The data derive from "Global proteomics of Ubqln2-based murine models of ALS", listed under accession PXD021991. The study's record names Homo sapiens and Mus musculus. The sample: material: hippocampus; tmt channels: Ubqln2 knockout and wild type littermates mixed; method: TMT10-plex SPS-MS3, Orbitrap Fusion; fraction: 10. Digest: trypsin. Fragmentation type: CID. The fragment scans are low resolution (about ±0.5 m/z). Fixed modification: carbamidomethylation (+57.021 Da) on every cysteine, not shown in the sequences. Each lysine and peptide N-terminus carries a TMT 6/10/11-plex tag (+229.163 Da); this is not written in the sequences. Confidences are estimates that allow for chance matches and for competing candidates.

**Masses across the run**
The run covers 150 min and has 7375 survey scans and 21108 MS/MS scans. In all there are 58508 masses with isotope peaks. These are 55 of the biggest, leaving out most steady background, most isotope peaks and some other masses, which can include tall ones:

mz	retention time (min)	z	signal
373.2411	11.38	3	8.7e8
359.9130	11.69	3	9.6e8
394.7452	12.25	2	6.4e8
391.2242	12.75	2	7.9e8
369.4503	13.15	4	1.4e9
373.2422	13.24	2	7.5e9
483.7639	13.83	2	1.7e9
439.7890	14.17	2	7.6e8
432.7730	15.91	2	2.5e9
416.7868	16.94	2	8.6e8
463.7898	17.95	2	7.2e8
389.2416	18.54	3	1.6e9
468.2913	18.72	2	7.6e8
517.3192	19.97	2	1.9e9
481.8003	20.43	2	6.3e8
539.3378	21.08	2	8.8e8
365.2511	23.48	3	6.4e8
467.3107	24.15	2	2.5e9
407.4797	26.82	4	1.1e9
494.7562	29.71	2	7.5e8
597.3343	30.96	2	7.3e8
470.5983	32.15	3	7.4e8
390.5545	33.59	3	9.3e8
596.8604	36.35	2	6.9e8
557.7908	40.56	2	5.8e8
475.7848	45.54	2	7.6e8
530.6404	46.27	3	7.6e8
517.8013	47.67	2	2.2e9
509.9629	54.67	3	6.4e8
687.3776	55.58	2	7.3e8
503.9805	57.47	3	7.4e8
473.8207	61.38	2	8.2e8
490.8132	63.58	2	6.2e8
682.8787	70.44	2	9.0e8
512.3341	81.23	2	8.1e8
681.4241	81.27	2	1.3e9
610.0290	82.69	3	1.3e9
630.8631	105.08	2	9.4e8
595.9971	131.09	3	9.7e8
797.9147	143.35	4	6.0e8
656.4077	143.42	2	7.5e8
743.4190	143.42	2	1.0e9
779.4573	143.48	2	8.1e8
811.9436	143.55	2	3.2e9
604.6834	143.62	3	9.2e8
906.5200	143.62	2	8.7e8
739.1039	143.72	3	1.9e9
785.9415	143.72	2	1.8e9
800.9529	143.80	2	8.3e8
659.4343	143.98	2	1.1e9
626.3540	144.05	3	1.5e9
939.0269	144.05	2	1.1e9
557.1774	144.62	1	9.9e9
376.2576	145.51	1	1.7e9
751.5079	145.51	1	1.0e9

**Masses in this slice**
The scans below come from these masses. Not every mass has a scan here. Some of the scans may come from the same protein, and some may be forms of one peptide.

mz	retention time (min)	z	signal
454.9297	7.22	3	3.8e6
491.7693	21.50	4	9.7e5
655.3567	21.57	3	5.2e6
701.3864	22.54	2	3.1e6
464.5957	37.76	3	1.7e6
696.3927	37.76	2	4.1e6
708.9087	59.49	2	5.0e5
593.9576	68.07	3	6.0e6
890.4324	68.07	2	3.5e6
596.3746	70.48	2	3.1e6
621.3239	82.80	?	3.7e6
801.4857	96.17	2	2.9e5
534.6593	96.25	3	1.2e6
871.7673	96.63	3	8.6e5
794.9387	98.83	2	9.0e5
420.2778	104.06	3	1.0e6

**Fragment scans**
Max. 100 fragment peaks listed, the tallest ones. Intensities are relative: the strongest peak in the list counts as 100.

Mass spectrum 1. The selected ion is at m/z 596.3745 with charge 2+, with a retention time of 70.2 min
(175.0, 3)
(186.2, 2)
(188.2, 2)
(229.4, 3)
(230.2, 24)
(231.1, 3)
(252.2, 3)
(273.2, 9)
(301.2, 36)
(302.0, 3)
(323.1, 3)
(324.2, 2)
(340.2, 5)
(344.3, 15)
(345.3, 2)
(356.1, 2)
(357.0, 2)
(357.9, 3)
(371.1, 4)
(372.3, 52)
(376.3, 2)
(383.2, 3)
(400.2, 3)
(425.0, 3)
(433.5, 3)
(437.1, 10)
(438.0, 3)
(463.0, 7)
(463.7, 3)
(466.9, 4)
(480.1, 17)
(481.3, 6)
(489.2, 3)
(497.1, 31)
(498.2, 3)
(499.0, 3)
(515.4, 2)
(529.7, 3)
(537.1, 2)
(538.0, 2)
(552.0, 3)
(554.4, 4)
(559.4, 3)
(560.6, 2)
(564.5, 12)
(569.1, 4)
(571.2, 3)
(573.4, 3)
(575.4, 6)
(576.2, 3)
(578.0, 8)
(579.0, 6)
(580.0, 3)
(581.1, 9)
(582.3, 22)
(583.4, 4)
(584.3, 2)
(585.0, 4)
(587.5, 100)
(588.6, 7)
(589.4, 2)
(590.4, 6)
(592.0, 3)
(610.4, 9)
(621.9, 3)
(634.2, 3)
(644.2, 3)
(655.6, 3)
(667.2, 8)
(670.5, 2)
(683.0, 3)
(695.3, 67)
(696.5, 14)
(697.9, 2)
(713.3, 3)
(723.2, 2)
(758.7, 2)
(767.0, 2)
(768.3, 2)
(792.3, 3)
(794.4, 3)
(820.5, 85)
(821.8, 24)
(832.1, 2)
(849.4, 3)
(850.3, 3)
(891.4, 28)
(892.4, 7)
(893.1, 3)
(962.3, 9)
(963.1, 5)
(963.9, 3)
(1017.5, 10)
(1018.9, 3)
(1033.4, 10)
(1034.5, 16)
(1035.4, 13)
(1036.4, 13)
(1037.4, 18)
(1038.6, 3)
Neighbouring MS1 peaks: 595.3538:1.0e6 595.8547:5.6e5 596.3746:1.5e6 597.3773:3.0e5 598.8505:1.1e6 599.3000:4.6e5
First choice: AAPLLPPGAR
Estimated confidence: firm, 99%
Assignments: y1 = 175.0, a1 = 273.2, b1 = 301.2, a2 = 344.3, b2 = 372.3, y4 = 400.2, y5 = 497.1, y5 iso1 = 498.2, b4 = 582.3, b4 iso1 = 583.4, precursor-H2O 2+ = 587.5, y6 = 610.4, b5 = 695.3, b5 iso1 = 696.5, y8 = 820.5, y9 = 891.4, y9 iso1 = 892.4, b9 = 1017.5

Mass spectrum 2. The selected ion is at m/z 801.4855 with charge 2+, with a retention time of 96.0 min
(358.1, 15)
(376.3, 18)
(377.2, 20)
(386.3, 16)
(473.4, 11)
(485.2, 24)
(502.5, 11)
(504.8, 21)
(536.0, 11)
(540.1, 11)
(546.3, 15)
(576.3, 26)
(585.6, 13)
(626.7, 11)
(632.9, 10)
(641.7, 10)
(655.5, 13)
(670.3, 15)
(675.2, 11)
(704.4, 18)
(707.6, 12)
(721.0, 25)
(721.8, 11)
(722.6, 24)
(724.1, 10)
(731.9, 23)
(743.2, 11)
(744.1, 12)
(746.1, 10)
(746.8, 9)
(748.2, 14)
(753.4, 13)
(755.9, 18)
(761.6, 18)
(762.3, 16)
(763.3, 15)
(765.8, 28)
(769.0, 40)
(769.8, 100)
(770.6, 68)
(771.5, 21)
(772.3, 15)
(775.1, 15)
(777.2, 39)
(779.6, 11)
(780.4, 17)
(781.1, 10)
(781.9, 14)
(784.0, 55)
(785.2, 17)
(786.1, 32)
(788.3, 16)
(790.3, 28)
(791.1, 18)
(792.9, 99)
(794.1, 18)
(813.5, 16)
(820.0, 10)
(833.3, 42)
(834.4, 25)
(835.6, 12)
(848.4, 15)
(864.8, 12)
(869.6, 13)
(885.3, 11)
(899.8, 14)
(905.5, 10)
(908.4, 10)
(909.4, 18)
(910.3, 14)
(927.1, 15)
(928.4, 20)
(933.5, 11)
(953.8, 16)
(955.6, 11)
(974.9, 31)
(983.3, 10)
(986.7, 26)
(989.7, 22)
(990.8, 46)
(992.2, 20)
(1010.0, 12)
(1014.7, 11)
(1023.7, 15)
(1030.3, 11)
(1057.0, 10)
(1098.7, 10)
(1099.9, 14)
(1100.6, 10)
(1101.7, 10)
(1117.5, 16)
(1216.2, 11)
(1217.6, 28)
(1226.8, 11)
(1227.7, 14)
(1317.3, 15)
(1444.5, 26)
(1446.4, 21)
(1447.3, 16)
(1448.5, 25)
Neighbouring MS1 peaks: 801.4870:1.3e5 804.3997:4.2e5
First choice: GVVQGVASVAEK
Estimated confidence: firm, 99%
Assignments: a2 or y1-H2O = 358.1, y1 = 376.3, b2 = 386.3, b3 = 485.2, y3 = 576.3, b5 = 670.3, y4 = 675.2, y5 = 762.3, y6 = 833.3, y6 iso1 = 834.4, b8-H2O = 909.4, y8 = 989.7, y9 = 1117.5

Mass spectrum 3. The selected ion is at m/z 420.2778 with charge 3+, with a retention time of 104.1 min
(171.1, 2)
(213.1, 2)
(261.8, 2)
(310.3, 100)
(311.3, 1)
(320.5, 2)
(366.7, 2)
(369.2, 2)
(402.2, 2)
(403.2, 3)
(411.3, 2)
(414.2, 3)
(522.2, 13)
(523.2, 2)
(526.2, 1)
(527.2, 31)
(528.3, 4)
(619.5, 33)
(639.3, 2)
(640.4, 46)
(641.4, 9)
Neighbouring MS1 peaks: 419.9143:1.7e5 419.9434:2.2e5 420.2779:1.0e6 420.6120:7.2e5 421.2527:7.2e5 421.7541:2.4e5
First choice: AILIPPHLR
Estimated confidence: firm, 99%
Assignments: y3 2+ = 213.1, y5 2+ = 310.3, b5 2+ = 369.2, b2 = 414.2, y4 = 522.2, y4 iso1 = 523.2, b3 = 527.2, b3 iso1 = 528.3, y5 = 619.5, b4 = 640.4, b4 iso1 = 641.4

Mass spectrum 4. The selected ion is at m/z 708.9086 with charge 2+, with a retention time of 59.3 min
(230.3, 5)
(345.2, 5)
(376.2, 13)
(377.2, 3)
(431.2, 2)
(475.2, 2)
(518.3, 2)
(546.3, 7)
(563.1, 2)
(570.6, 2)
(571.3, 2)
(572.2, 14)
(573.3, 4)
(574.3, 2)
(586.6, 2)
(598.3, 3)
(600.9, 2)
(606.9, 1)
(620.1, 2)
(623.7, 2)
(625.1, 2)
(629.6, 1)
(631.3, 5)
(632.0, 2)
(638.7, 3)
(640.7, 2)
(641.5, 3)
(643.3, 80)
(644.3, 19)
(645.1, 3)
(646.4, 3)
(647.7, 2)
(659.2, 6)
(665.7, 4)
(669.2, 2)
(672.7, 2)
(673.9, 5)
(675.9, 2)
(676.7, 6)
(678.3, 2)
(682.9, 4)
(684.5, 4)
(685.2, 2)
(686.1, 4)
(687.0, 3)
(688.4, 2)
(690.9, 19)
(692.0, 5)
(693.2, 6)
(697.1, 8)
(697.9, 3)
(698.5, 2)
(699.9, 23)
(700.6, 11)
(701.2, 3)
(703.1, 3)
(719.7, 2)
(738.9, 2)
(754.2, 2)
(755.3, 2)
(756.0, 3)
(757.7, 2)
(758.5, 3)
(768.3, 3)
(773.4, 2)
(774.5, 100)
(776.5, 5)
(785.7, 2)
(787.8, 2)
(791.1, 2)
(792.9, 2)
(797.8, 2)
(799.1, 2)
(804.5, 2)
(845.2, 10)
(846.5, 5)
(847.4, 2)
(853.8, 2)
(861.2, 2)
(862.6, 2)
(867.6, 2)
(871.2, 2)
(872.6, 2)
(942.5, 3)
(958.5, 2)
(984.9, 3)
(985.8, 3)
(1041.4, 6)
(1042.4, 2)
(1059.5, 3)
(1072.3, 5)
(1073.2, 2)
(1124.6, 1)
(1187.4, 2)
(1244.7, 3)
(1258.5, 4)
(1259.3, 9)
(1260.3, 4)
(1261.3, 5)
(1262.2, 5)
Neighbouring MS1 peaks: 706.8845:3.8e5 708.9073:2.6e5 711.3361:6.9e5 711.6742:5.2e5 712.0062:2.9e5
First choice: DNSLDAPVK
Estimated confidence: firm, 99%
Assignments: b1 = 345.2, y1 = 376.2, y1 iso1 = 377.2, b3 = 546.3, y3 = 572.2, y3 iso1 = 573.3, y4 = 643.3, y4 iso1 = 644.3, b4 = 659.2, precursor-H2O 2+ = 699.9, precursor-NH3 2+ = 700.6, b5 = 774.5, b6 = 845.2, b7 = 942.5, b8 = 1041.4, b8 iso1 = 1042.4

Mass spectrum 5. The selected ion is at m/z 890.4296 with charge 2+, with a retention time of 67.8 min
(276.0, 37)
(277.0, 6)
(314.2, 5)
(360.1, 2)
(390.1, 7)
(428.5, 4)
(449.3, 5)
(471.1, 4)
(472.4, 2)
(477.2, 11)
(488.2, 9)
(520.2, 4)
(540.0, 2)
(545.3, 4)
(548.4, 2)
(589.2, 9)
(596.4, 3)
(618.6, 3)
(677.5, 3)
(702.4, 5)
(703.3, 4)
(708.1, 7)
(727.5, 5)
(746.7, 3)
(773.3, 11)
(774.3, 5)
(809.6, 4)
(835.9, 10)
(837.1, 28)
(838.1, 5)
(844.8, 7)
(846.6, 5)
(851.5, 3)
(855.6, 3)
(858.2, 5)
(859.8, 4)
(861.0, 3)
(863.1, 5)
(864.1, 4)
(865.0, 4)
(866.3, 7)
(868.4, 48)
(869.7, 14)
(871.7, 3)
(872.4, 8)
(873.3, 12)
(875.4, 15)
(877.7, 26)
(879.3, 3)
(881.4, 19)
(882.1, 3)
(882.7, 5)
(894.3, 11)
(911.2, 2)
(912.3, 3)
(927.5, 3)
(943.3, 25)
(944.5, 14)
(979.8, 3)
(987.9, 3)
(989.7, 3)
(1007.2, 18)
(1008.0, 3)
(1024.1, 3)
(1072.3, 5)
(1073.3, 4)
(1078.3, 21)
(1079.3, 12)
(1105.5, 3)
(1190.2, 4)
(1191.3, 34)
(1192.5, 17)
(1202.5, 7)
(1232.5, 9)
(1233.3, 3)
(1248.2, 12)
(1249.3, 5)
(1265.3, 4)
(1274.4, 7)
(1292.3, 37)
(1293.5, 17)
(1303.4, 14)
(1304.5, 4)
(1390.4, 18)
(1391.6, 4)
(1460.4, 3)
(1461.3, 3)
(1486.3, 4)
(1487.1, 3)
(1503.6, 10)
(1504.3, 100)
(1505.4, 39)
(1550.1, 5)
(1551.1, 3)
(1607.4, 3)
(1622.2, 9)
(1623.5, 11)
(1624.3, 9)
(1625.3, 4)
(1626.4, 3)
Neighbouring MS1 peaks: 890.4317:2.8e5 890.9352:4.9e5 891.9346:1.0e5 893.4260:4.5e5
First choice: CSACEGLALTPDTR
Estimated confidence: firm, 99%
Assignments: y2 = 276.0, b1 = 390.1, b2 = 477.2, y4 = 488.2, y5 = 589.2, b4 = 708.1, y7 = 773.3, y7 iso1 = 774.3, b5 = 837.1, b5 iso1 = 838.1, a6 = 866.3, precursor-H2O 2+ = 881.4, b6 = 894.3, y9 = 943.3, y9 iso1 = 944.5, b7 = 1007.2, y10 = 1072.3, y10 iso1 = 1073.3, b8 = 1078.3, b8 iso1 = 1079.3, b9 = 1191.3, b9 iso1 = 1192.5, y11 = 1232.5, y11 iso1 = 1233.3, b10-H2O = 1274.4, b10 = 1292.3, b10 iso1 = 1293.5, y12 = 1303.4, y12 iso1 = 1304.5, y13 = 1390.4, b12-H2O = 1486.3, b12-H2O iso1 = 1487.1, b12 = 1504.3, b12 iso1 = 1505.4

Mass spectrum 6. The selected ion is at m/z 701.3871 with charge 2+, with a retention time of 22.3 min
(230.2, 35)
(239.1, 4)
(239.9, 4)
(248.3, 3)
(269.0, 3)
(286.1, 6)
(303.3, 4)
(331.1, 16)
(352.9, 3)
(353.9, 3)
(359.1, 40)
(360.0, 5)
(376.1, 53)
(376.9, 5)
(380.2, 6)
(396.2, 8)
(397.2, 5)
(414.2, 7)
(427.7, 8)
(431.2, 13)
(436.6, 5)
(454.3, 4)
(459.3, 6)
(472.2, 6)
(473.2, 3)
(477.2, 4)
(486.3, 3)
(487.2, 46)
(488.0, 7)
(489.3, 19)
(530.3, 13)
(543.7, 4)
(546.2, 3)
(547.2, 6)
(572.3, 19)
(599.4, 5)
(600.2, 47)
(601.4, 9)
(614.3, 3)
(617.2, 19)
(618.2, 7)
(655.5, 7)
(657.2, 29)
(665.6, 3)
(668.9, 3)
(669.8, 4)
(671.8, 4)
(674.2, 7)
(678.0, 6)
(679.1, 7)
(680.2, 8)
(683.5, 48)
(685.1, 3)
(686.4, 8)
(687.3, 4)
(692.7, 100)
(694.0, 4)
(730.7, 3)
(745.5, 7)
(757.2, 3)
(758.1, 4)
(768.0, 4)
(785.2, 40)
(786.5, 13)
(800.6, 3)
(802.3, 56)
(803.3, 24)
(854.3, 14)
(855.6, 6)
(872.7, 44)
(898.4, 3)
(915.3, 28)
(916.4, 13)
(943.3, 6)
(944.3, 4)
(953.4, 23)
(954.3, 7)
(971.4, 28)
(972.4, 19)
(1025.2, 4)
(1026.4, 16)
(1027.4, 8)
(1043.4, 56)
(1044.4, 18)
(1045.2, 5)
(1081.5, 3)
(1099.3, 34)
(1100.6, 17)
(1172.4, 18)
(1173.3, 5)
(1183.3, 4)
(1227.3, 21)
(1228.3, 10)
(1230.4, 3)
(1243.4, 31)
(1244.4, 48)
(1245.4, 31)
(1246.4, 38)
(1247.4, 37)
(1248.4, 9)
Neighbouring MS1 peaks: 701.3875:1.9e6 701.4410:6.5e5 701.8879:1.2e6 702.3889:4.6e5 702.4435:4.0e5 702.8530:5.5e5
First choice: EQLGQSVQQR
Estimated confidence: firm, 99%
Assignments: y2-NH3 = 286.1, a1 = 331.1, b1 = 359.1, b1 iso1 = 360.0, y3 = 431.2, b2 = 487.2, b2 iso1 = 488.0, y4 = 530.3, a3 = 572.3, b3 = 600.2, b3 iso1 = 601.4, y5 = 617.2, y5 iso1 = 618.2, b4 = 657.2, precursor-H2O 2+ = 692.7, b5 = 785.2, y7 = 802.3, y7 iso1 = 803.3, b6-H2O = 854.3, y8-NH3 = 898.4, y8 = 915.3, y8 iso1 = 916.4, b7-H2O = 953.4, b7 = 971.4, b7 iso1 = 972.4, y9-NH3 = 1026.4, y9-NH3 iso1 = 1027.4, y9 = 1043.4, y9 iso1 = 1044.4, b8-H2O = 1081.5, b8 = 1099.3

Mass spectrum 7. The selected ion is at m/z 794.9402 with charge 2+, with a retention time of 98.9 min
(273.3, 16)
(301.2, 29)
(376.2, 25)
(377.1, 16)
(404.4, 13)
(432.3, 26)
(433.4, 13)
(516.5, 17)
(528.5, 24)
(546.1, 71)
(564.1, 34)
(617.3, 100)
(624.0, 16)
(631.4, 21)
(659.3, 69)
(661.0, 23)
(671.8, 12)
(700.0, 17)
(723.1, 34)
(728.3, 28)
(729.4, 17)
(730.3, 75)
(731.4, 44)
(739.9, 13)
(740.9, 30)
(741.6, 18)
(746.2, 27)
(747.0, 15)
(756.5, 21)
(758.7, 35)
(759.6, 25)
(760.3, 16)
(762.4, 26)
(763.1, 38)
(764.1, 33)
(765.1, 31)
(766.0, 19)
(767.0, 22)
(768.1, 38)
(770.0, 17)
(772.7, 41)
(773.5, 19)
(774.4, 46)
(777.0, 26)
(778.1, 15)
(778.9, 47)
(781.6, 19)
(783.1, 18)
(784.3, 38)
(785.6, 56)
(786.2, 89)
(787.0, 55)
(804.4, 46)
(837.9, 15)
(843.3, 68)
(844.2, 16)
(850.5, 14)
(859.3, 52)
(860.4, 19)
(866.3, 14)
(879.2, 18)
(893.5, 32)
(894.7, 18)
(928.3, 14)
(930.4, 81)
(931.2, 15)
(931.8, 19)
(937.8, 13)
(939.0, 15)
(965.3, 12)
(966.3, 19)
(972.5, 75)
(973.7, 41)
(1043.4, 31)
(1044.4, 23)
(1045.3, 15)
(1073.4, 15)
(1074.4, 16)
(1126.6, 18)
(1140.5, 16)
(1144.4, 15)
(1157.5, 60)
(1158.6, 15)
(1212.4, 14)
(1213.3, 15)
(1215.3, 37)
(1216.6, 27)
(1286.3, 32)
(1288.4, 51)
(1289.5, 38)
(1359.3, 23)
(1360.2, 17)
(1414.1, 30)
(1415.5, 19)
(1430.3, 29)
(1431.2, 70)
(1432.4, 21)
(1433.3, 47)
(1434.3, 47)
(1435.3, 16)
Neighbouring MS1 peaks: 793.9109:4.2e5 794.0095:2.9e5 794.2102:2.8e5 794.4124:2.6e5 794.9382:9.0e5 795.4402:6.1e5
First choice: AMNLALETAAAQR
Estimated confidence: firm, 99%
Assignments: b1 = 301.2, b2 = 432.3, b3 = 546.1, y6 = 617.3, a4 = 631.4, b4 = 659.3, y7-H2O = 728.3, y7-H2O iso1 = 729.4, b5 = 730.3, b5 iso1 = 731.4, y7 = 746.2, precursor-H2O 2+ = 785.6, b6 = 843.3, b6 iso1 = 844.2, y8 = 859.3, y8 iso1 = 860.4, y9 = 930.4, b7 = 972.5, b7 iso1 = 973.7, y10 = 1043.4, y10 iso1 = 1044.4, b8 = 1073.4, b9-H2O = 1126.6, y11-NH3 = 1140.5, b9 = 1144.4, y11 = 1157.5, y11 iso1 = 1158.6, y12 = 1288.4, y12 iso1 = 1289.5

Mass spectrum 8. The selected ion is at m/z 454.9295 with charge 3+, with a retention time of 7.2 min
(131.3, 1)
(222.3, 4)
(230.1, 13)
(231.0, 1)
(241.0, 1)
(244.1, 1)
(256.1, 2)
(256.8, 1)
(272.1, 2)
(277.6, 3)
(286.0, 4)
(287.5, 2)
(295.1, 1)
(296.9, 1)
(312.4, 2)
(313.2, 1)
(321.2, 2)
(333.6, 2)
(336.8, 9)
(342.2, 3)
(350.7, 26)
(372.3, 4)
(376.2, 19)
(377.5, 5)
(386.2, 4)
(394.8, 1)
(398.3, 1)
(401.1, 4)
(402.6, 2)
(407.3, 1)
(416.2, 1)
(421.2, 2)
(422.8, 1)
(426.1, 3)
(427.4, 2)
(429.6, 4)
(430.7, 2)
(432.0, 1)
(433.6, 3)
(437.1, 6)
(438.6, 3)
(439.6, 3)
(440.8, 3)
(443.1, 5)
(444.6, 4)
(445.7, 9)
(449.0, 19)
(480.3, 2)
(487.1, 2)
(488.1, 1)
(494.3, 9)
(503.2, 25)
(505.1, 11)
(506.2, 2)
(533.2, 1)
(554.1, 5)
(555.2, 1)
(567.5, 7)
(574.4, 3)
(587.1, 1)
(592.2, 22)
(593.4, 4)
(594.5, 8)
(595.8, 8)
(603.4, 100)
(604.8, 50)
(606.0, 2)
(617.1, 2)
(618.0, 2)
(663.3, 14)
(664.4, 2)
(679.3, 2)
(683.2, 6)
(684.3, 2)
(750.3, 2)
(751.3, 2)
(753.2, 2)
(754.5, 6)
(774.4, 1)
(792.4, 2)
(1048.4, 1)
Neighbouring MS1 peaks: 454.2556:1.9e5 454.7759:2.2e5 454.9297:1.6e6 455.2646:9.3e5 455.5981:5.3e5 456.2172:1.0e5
First choice: GRQEASEK
Estimated confidence: firm, 99%
Assignments: b4 2+ = 350.7, y1 = 376.2, b5 2+ = 386.2, b2-NH3 = 426.1, b6 2+ = 429.6, b2 = 443.1, precursor-H2O 3+ = 449.0, y2-H2O = 487.1, b7 2+ = 494.3, y2 = 505.1, y2 iso1 = 506.2, b3-NH3 = 554.1, b3-NH3 iso1 = 555.2, y3 = 592.2, y3 iso1 = 593.4, y4 = 663.3, y4 iso1 = 664.4

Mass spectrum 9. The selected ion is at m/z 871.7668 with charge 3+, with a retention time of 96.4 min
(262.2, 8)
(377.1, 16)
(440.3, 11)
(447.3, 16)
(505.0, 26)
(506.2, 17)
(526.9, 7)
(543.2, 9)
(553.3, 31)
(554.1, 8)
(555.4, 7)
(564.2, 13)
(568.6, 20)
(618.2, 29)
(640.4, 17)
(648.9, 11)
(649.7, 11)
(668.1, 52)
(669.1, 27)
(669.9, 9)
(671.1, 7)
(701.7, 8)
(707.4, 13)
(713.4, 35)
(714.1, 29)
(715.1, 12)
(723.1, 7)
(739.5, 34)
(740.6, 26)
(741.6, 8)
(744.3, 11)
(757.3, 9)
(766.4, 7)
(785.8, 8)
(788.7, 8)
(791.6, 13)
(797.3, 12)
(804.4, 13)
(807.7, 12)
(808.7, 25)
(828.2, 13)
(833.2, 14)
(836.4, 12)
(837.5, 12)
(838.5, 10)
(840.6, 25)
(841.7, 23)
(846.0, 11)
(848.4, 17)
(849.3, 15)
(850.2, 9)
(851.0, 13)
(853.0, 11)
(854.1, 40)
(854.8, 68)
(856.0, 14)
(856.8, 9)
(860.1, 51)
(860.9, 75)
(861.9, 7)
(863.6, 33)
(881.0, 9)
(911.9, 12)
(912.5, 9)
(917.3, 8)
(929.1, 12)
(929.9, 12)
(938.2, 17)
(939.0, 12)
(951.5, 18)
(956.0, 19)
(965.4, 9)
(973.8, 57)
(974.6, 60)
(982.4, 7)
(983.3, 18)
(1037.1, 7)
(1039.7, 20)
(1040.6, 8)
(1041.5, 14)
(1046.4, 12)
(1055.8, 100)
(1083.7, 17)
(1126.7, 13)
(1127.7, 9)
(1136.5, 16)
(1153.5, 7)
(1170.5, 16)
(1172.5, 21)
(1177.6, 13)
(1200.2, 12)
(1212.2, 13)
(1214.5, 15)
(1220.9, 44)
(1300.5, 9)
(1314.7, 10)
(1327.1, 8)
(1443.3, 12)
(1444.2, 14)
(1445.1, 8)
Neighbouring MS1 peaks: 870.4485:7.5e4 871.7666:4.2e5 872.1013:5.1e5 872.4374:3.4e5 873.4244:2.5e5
First choice: PLISVTAQSSTESTQDAYQDSR
Estimated confidence: firm, 99%
Assignments: y2 = 262.2, y3 = 377.1, b2 = 440.3, b3 = 553.3, b3 iso1 = 554.1, b4 = 640.4, y5 = 668.1, y5 iso1 = 669.1, b12-H2O 2+ = 713.4, b5 or y6 = 739.5, y13 2+ = 744.3, b13 2+ = 766.4, y7-H2O = 836.4, b6 = 840.6, y7 = 854.1, b16-H2O 2+ or y17-H2O 2+ = 929.1, y17 2+ or b16 2+ = 938.2, y8-NH3 = 965.4, b17 2+ = 973.8, y8 = 982.4, b8 = 1039.7, b8 iso1 = 1040.6, b9 = 1126.7, b9 iso1 = 1127.7, y10-NH3 = 1153.5, y10 = 1170.5, b11 = 1314.7

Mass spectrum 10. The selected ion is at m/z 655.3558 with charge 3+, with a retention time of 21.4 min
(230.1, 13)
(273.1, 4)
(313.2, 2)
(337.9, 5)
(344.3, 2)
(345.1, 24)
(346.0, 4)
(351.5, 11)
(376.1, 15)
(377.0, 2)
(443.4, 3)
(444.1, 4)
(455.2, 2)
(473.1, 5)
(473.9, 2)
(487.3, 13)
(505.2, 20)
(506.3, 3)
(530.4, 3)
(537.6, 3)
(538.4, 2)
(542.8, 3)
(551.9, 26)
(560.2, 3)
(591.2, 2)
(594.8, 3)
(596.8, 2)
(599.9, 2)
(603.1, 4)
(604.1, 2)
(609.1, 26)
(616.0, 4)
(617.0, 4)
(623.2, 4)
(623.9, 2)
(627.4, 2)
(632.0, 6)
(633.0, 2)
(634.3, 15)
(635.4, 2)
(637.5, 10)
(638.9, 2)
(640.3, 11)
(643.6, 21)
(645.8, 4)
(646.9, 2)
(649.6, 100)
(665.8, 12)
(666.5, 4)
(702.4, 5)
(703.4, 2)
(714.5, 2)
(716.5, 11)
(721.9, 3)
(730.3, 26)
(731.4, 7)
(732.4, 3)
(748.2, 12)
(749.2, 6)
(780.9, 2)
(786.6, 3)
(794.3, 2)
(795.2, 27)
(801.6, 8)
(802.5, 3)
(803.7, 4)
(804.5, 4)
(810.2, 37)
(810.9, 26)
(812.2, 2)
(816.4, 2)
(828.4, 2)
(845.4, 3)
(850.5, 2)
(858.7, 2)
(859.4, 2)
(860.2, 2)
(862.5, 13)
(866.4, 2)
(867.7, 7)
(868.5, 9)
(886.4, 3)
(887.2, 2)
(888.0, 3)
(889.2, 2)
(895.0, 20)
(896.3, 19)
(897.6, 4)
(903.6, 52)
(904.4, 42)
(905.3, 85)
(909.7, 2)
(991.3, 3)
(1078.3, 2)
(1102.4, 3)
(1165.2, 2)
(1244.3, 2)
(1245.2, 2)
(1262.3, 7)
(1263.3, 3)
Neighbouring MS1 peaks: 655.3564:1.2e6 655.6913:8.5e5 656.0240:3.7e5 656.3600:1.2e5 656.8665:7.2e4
First choice: DKPSSENNEEK
Estimated confidence: firm, 99%
Assignments: b1 = 345.1, b2 2+ = 351.5, y1 = 376.1, y1 iso1 = 377.0, b5 2+ or y6-H2O 2+ = 487.3, y2 = 505.2, y2 iso1 = 506.3, b6 2+ = 551.9, b7 2+ = 609.1, y3 = 634.3, y3 iso1 = 635.4, precursor-H2O 3+ = 649.6, b8 2+ = 665.8, b2 = 702.4, b2 iso1 = 703.4, b9 2+ or y4-H2O = 730.3, y4 = 748.2, y4 iso1 = 749.2, b10 2+ = 795.2, y10 2+ = 810.2, b4-H2O = 868.5, b4 = 886.4, y7 = 1078.3

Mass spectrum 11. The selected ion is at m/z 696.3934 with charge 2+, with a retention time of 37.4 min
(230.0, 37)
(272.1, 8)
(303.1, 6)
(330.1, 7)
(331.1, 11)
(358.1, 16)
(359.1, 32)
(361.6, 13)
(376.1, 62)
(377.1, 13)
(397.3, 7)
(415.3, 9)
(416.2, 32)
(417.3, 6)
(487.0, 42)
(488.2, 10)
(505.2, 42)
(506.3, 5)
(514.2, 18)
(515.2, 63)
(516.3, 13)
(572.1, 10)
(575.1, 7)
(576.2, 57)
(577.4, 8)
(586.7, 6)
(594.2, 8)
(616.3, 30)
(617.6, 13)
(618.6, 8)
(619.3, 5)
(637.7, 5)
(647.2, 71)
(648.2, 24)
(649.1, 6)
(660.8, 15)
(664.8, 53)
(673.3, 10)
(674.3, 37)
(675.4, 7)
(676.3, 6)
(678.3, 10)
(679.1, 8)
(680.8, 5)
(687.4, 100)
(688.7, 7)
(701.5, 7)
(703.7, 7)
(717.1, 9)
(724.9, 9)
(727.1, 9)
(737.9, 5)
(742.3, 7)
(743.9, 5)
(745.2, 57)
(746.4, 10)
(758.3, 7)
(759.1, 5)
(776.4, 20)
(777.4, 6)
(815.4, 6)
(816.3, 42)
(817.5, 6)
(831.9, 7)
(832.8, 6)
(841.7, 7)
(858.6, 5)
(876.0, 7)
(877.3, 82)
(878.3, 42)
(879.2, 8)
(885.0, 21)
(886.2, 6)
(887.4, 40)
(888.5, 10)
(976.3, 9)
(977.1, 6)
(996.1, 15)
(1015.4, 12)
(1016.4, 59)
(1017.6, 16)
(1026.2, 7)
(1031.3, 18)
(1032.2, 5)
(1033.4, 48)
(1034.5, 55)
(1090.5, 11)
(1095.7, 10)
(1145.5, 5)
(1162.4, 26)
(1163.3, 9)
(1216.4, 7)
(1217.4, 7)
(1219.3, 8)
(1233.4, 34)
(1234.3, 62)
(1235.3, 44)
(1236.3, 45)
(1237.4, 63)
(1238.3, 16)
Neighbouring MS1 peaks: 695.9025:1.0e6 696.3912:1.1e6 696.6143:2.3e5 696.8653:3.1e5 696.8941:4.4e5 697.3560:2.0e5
First choice: Q(deam)GVTEAAEK
Estimated confidence: good, 95%
Assignments: a1 = 331.1, y1-H2O = 358.1, b1 = 359.1, y1 = 376.1, y1 iso1 = 377.1, b2 = 416.2, b2 iso1 = 417.3, y2 = 505.2, y2 iso1 = 506.3, b3 = 515.2, b3 iso1 = 516.3, y3 = 576.2, y3 iso1 = 577.4, b4 = 616.3, y4 = 647.2, y4 iso1 = 648.2, precursor-H2O 2+ = 687.4, b5 = 745.2, b5 iso1 = 746.4, y5-H2O = 758.3, y5 = 776.4, y5 iso1 = 777.4, b6 = 816.3, b6 iso1 = 817.5, y6 = 877.3, y6 iso1 = 878.3, b7 = 887.4, b7 iso1 = 888.5, y7 = 976.3, y7 iso1 = 977.1, b8 = 1016.4, y8 = 1033.4

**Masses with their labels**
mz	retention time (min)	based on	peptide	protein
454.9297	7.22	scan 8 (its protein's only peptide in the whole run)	GRQEASEK	Lrrc47 (rests on one peptide)
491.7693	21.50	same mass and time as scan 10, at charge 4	DKPSSENNEEK	Arid1a
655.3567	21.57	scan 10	DKPSSENNEEK	Arid1a
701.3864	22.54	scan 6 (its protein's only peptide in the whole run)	EQLGQSVQQR	Agbl4 (rests on one peptide)
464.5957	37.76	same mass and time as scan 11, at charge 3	Q(deam)GVTEAAEK	Sncb (or a close relative)
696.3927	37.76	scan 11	Q(deam)GVTEAAEK	Sncb (or a close relative)
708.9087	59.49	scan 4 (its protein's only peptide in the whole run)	DNSLDAPVK	Mapkapk5 (rests on one peptide)
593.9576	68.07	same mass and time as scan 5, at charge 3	CSACEGLALTPDTR	Dlgap2
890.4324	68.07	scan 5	CSACEGLALTPDTR	Dlgap2
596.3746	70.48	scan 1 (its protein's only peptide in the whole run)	AAPLLPPGAR	Dtx3 (rests on one peptide)
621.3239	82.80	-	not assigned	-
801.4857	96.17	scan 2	GVVQGVASVAEK	Sncb
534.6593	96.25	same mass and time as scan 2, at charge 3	GVVQGVASVAEK	Sncb
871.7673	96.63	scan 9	PLISVTAQSSTESTQDAYQDSR	Dlgap2
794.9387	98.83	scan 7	AMNLALETAAAQR	Dlgap2
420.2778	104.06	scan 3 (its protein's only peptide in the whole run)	AILIPPHLR	Gsk3a (rests on one peptide)

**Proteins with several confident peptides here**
- Scans 2 and 11: 2 peptides of Beta-synuclein (Sncb, Q91ZZ3). These scans cover residues 24-32 and 46-57 of its 133 residues. 1 of the peptides could also come from a close relative.
- Scans 5, 7 and 9: 3 peptides of Disks large-associated protein 2 (Dlgap2, Q8BJ42). These scans cover residues 354-367, 628-649 and 676-688 of its 1059 residues.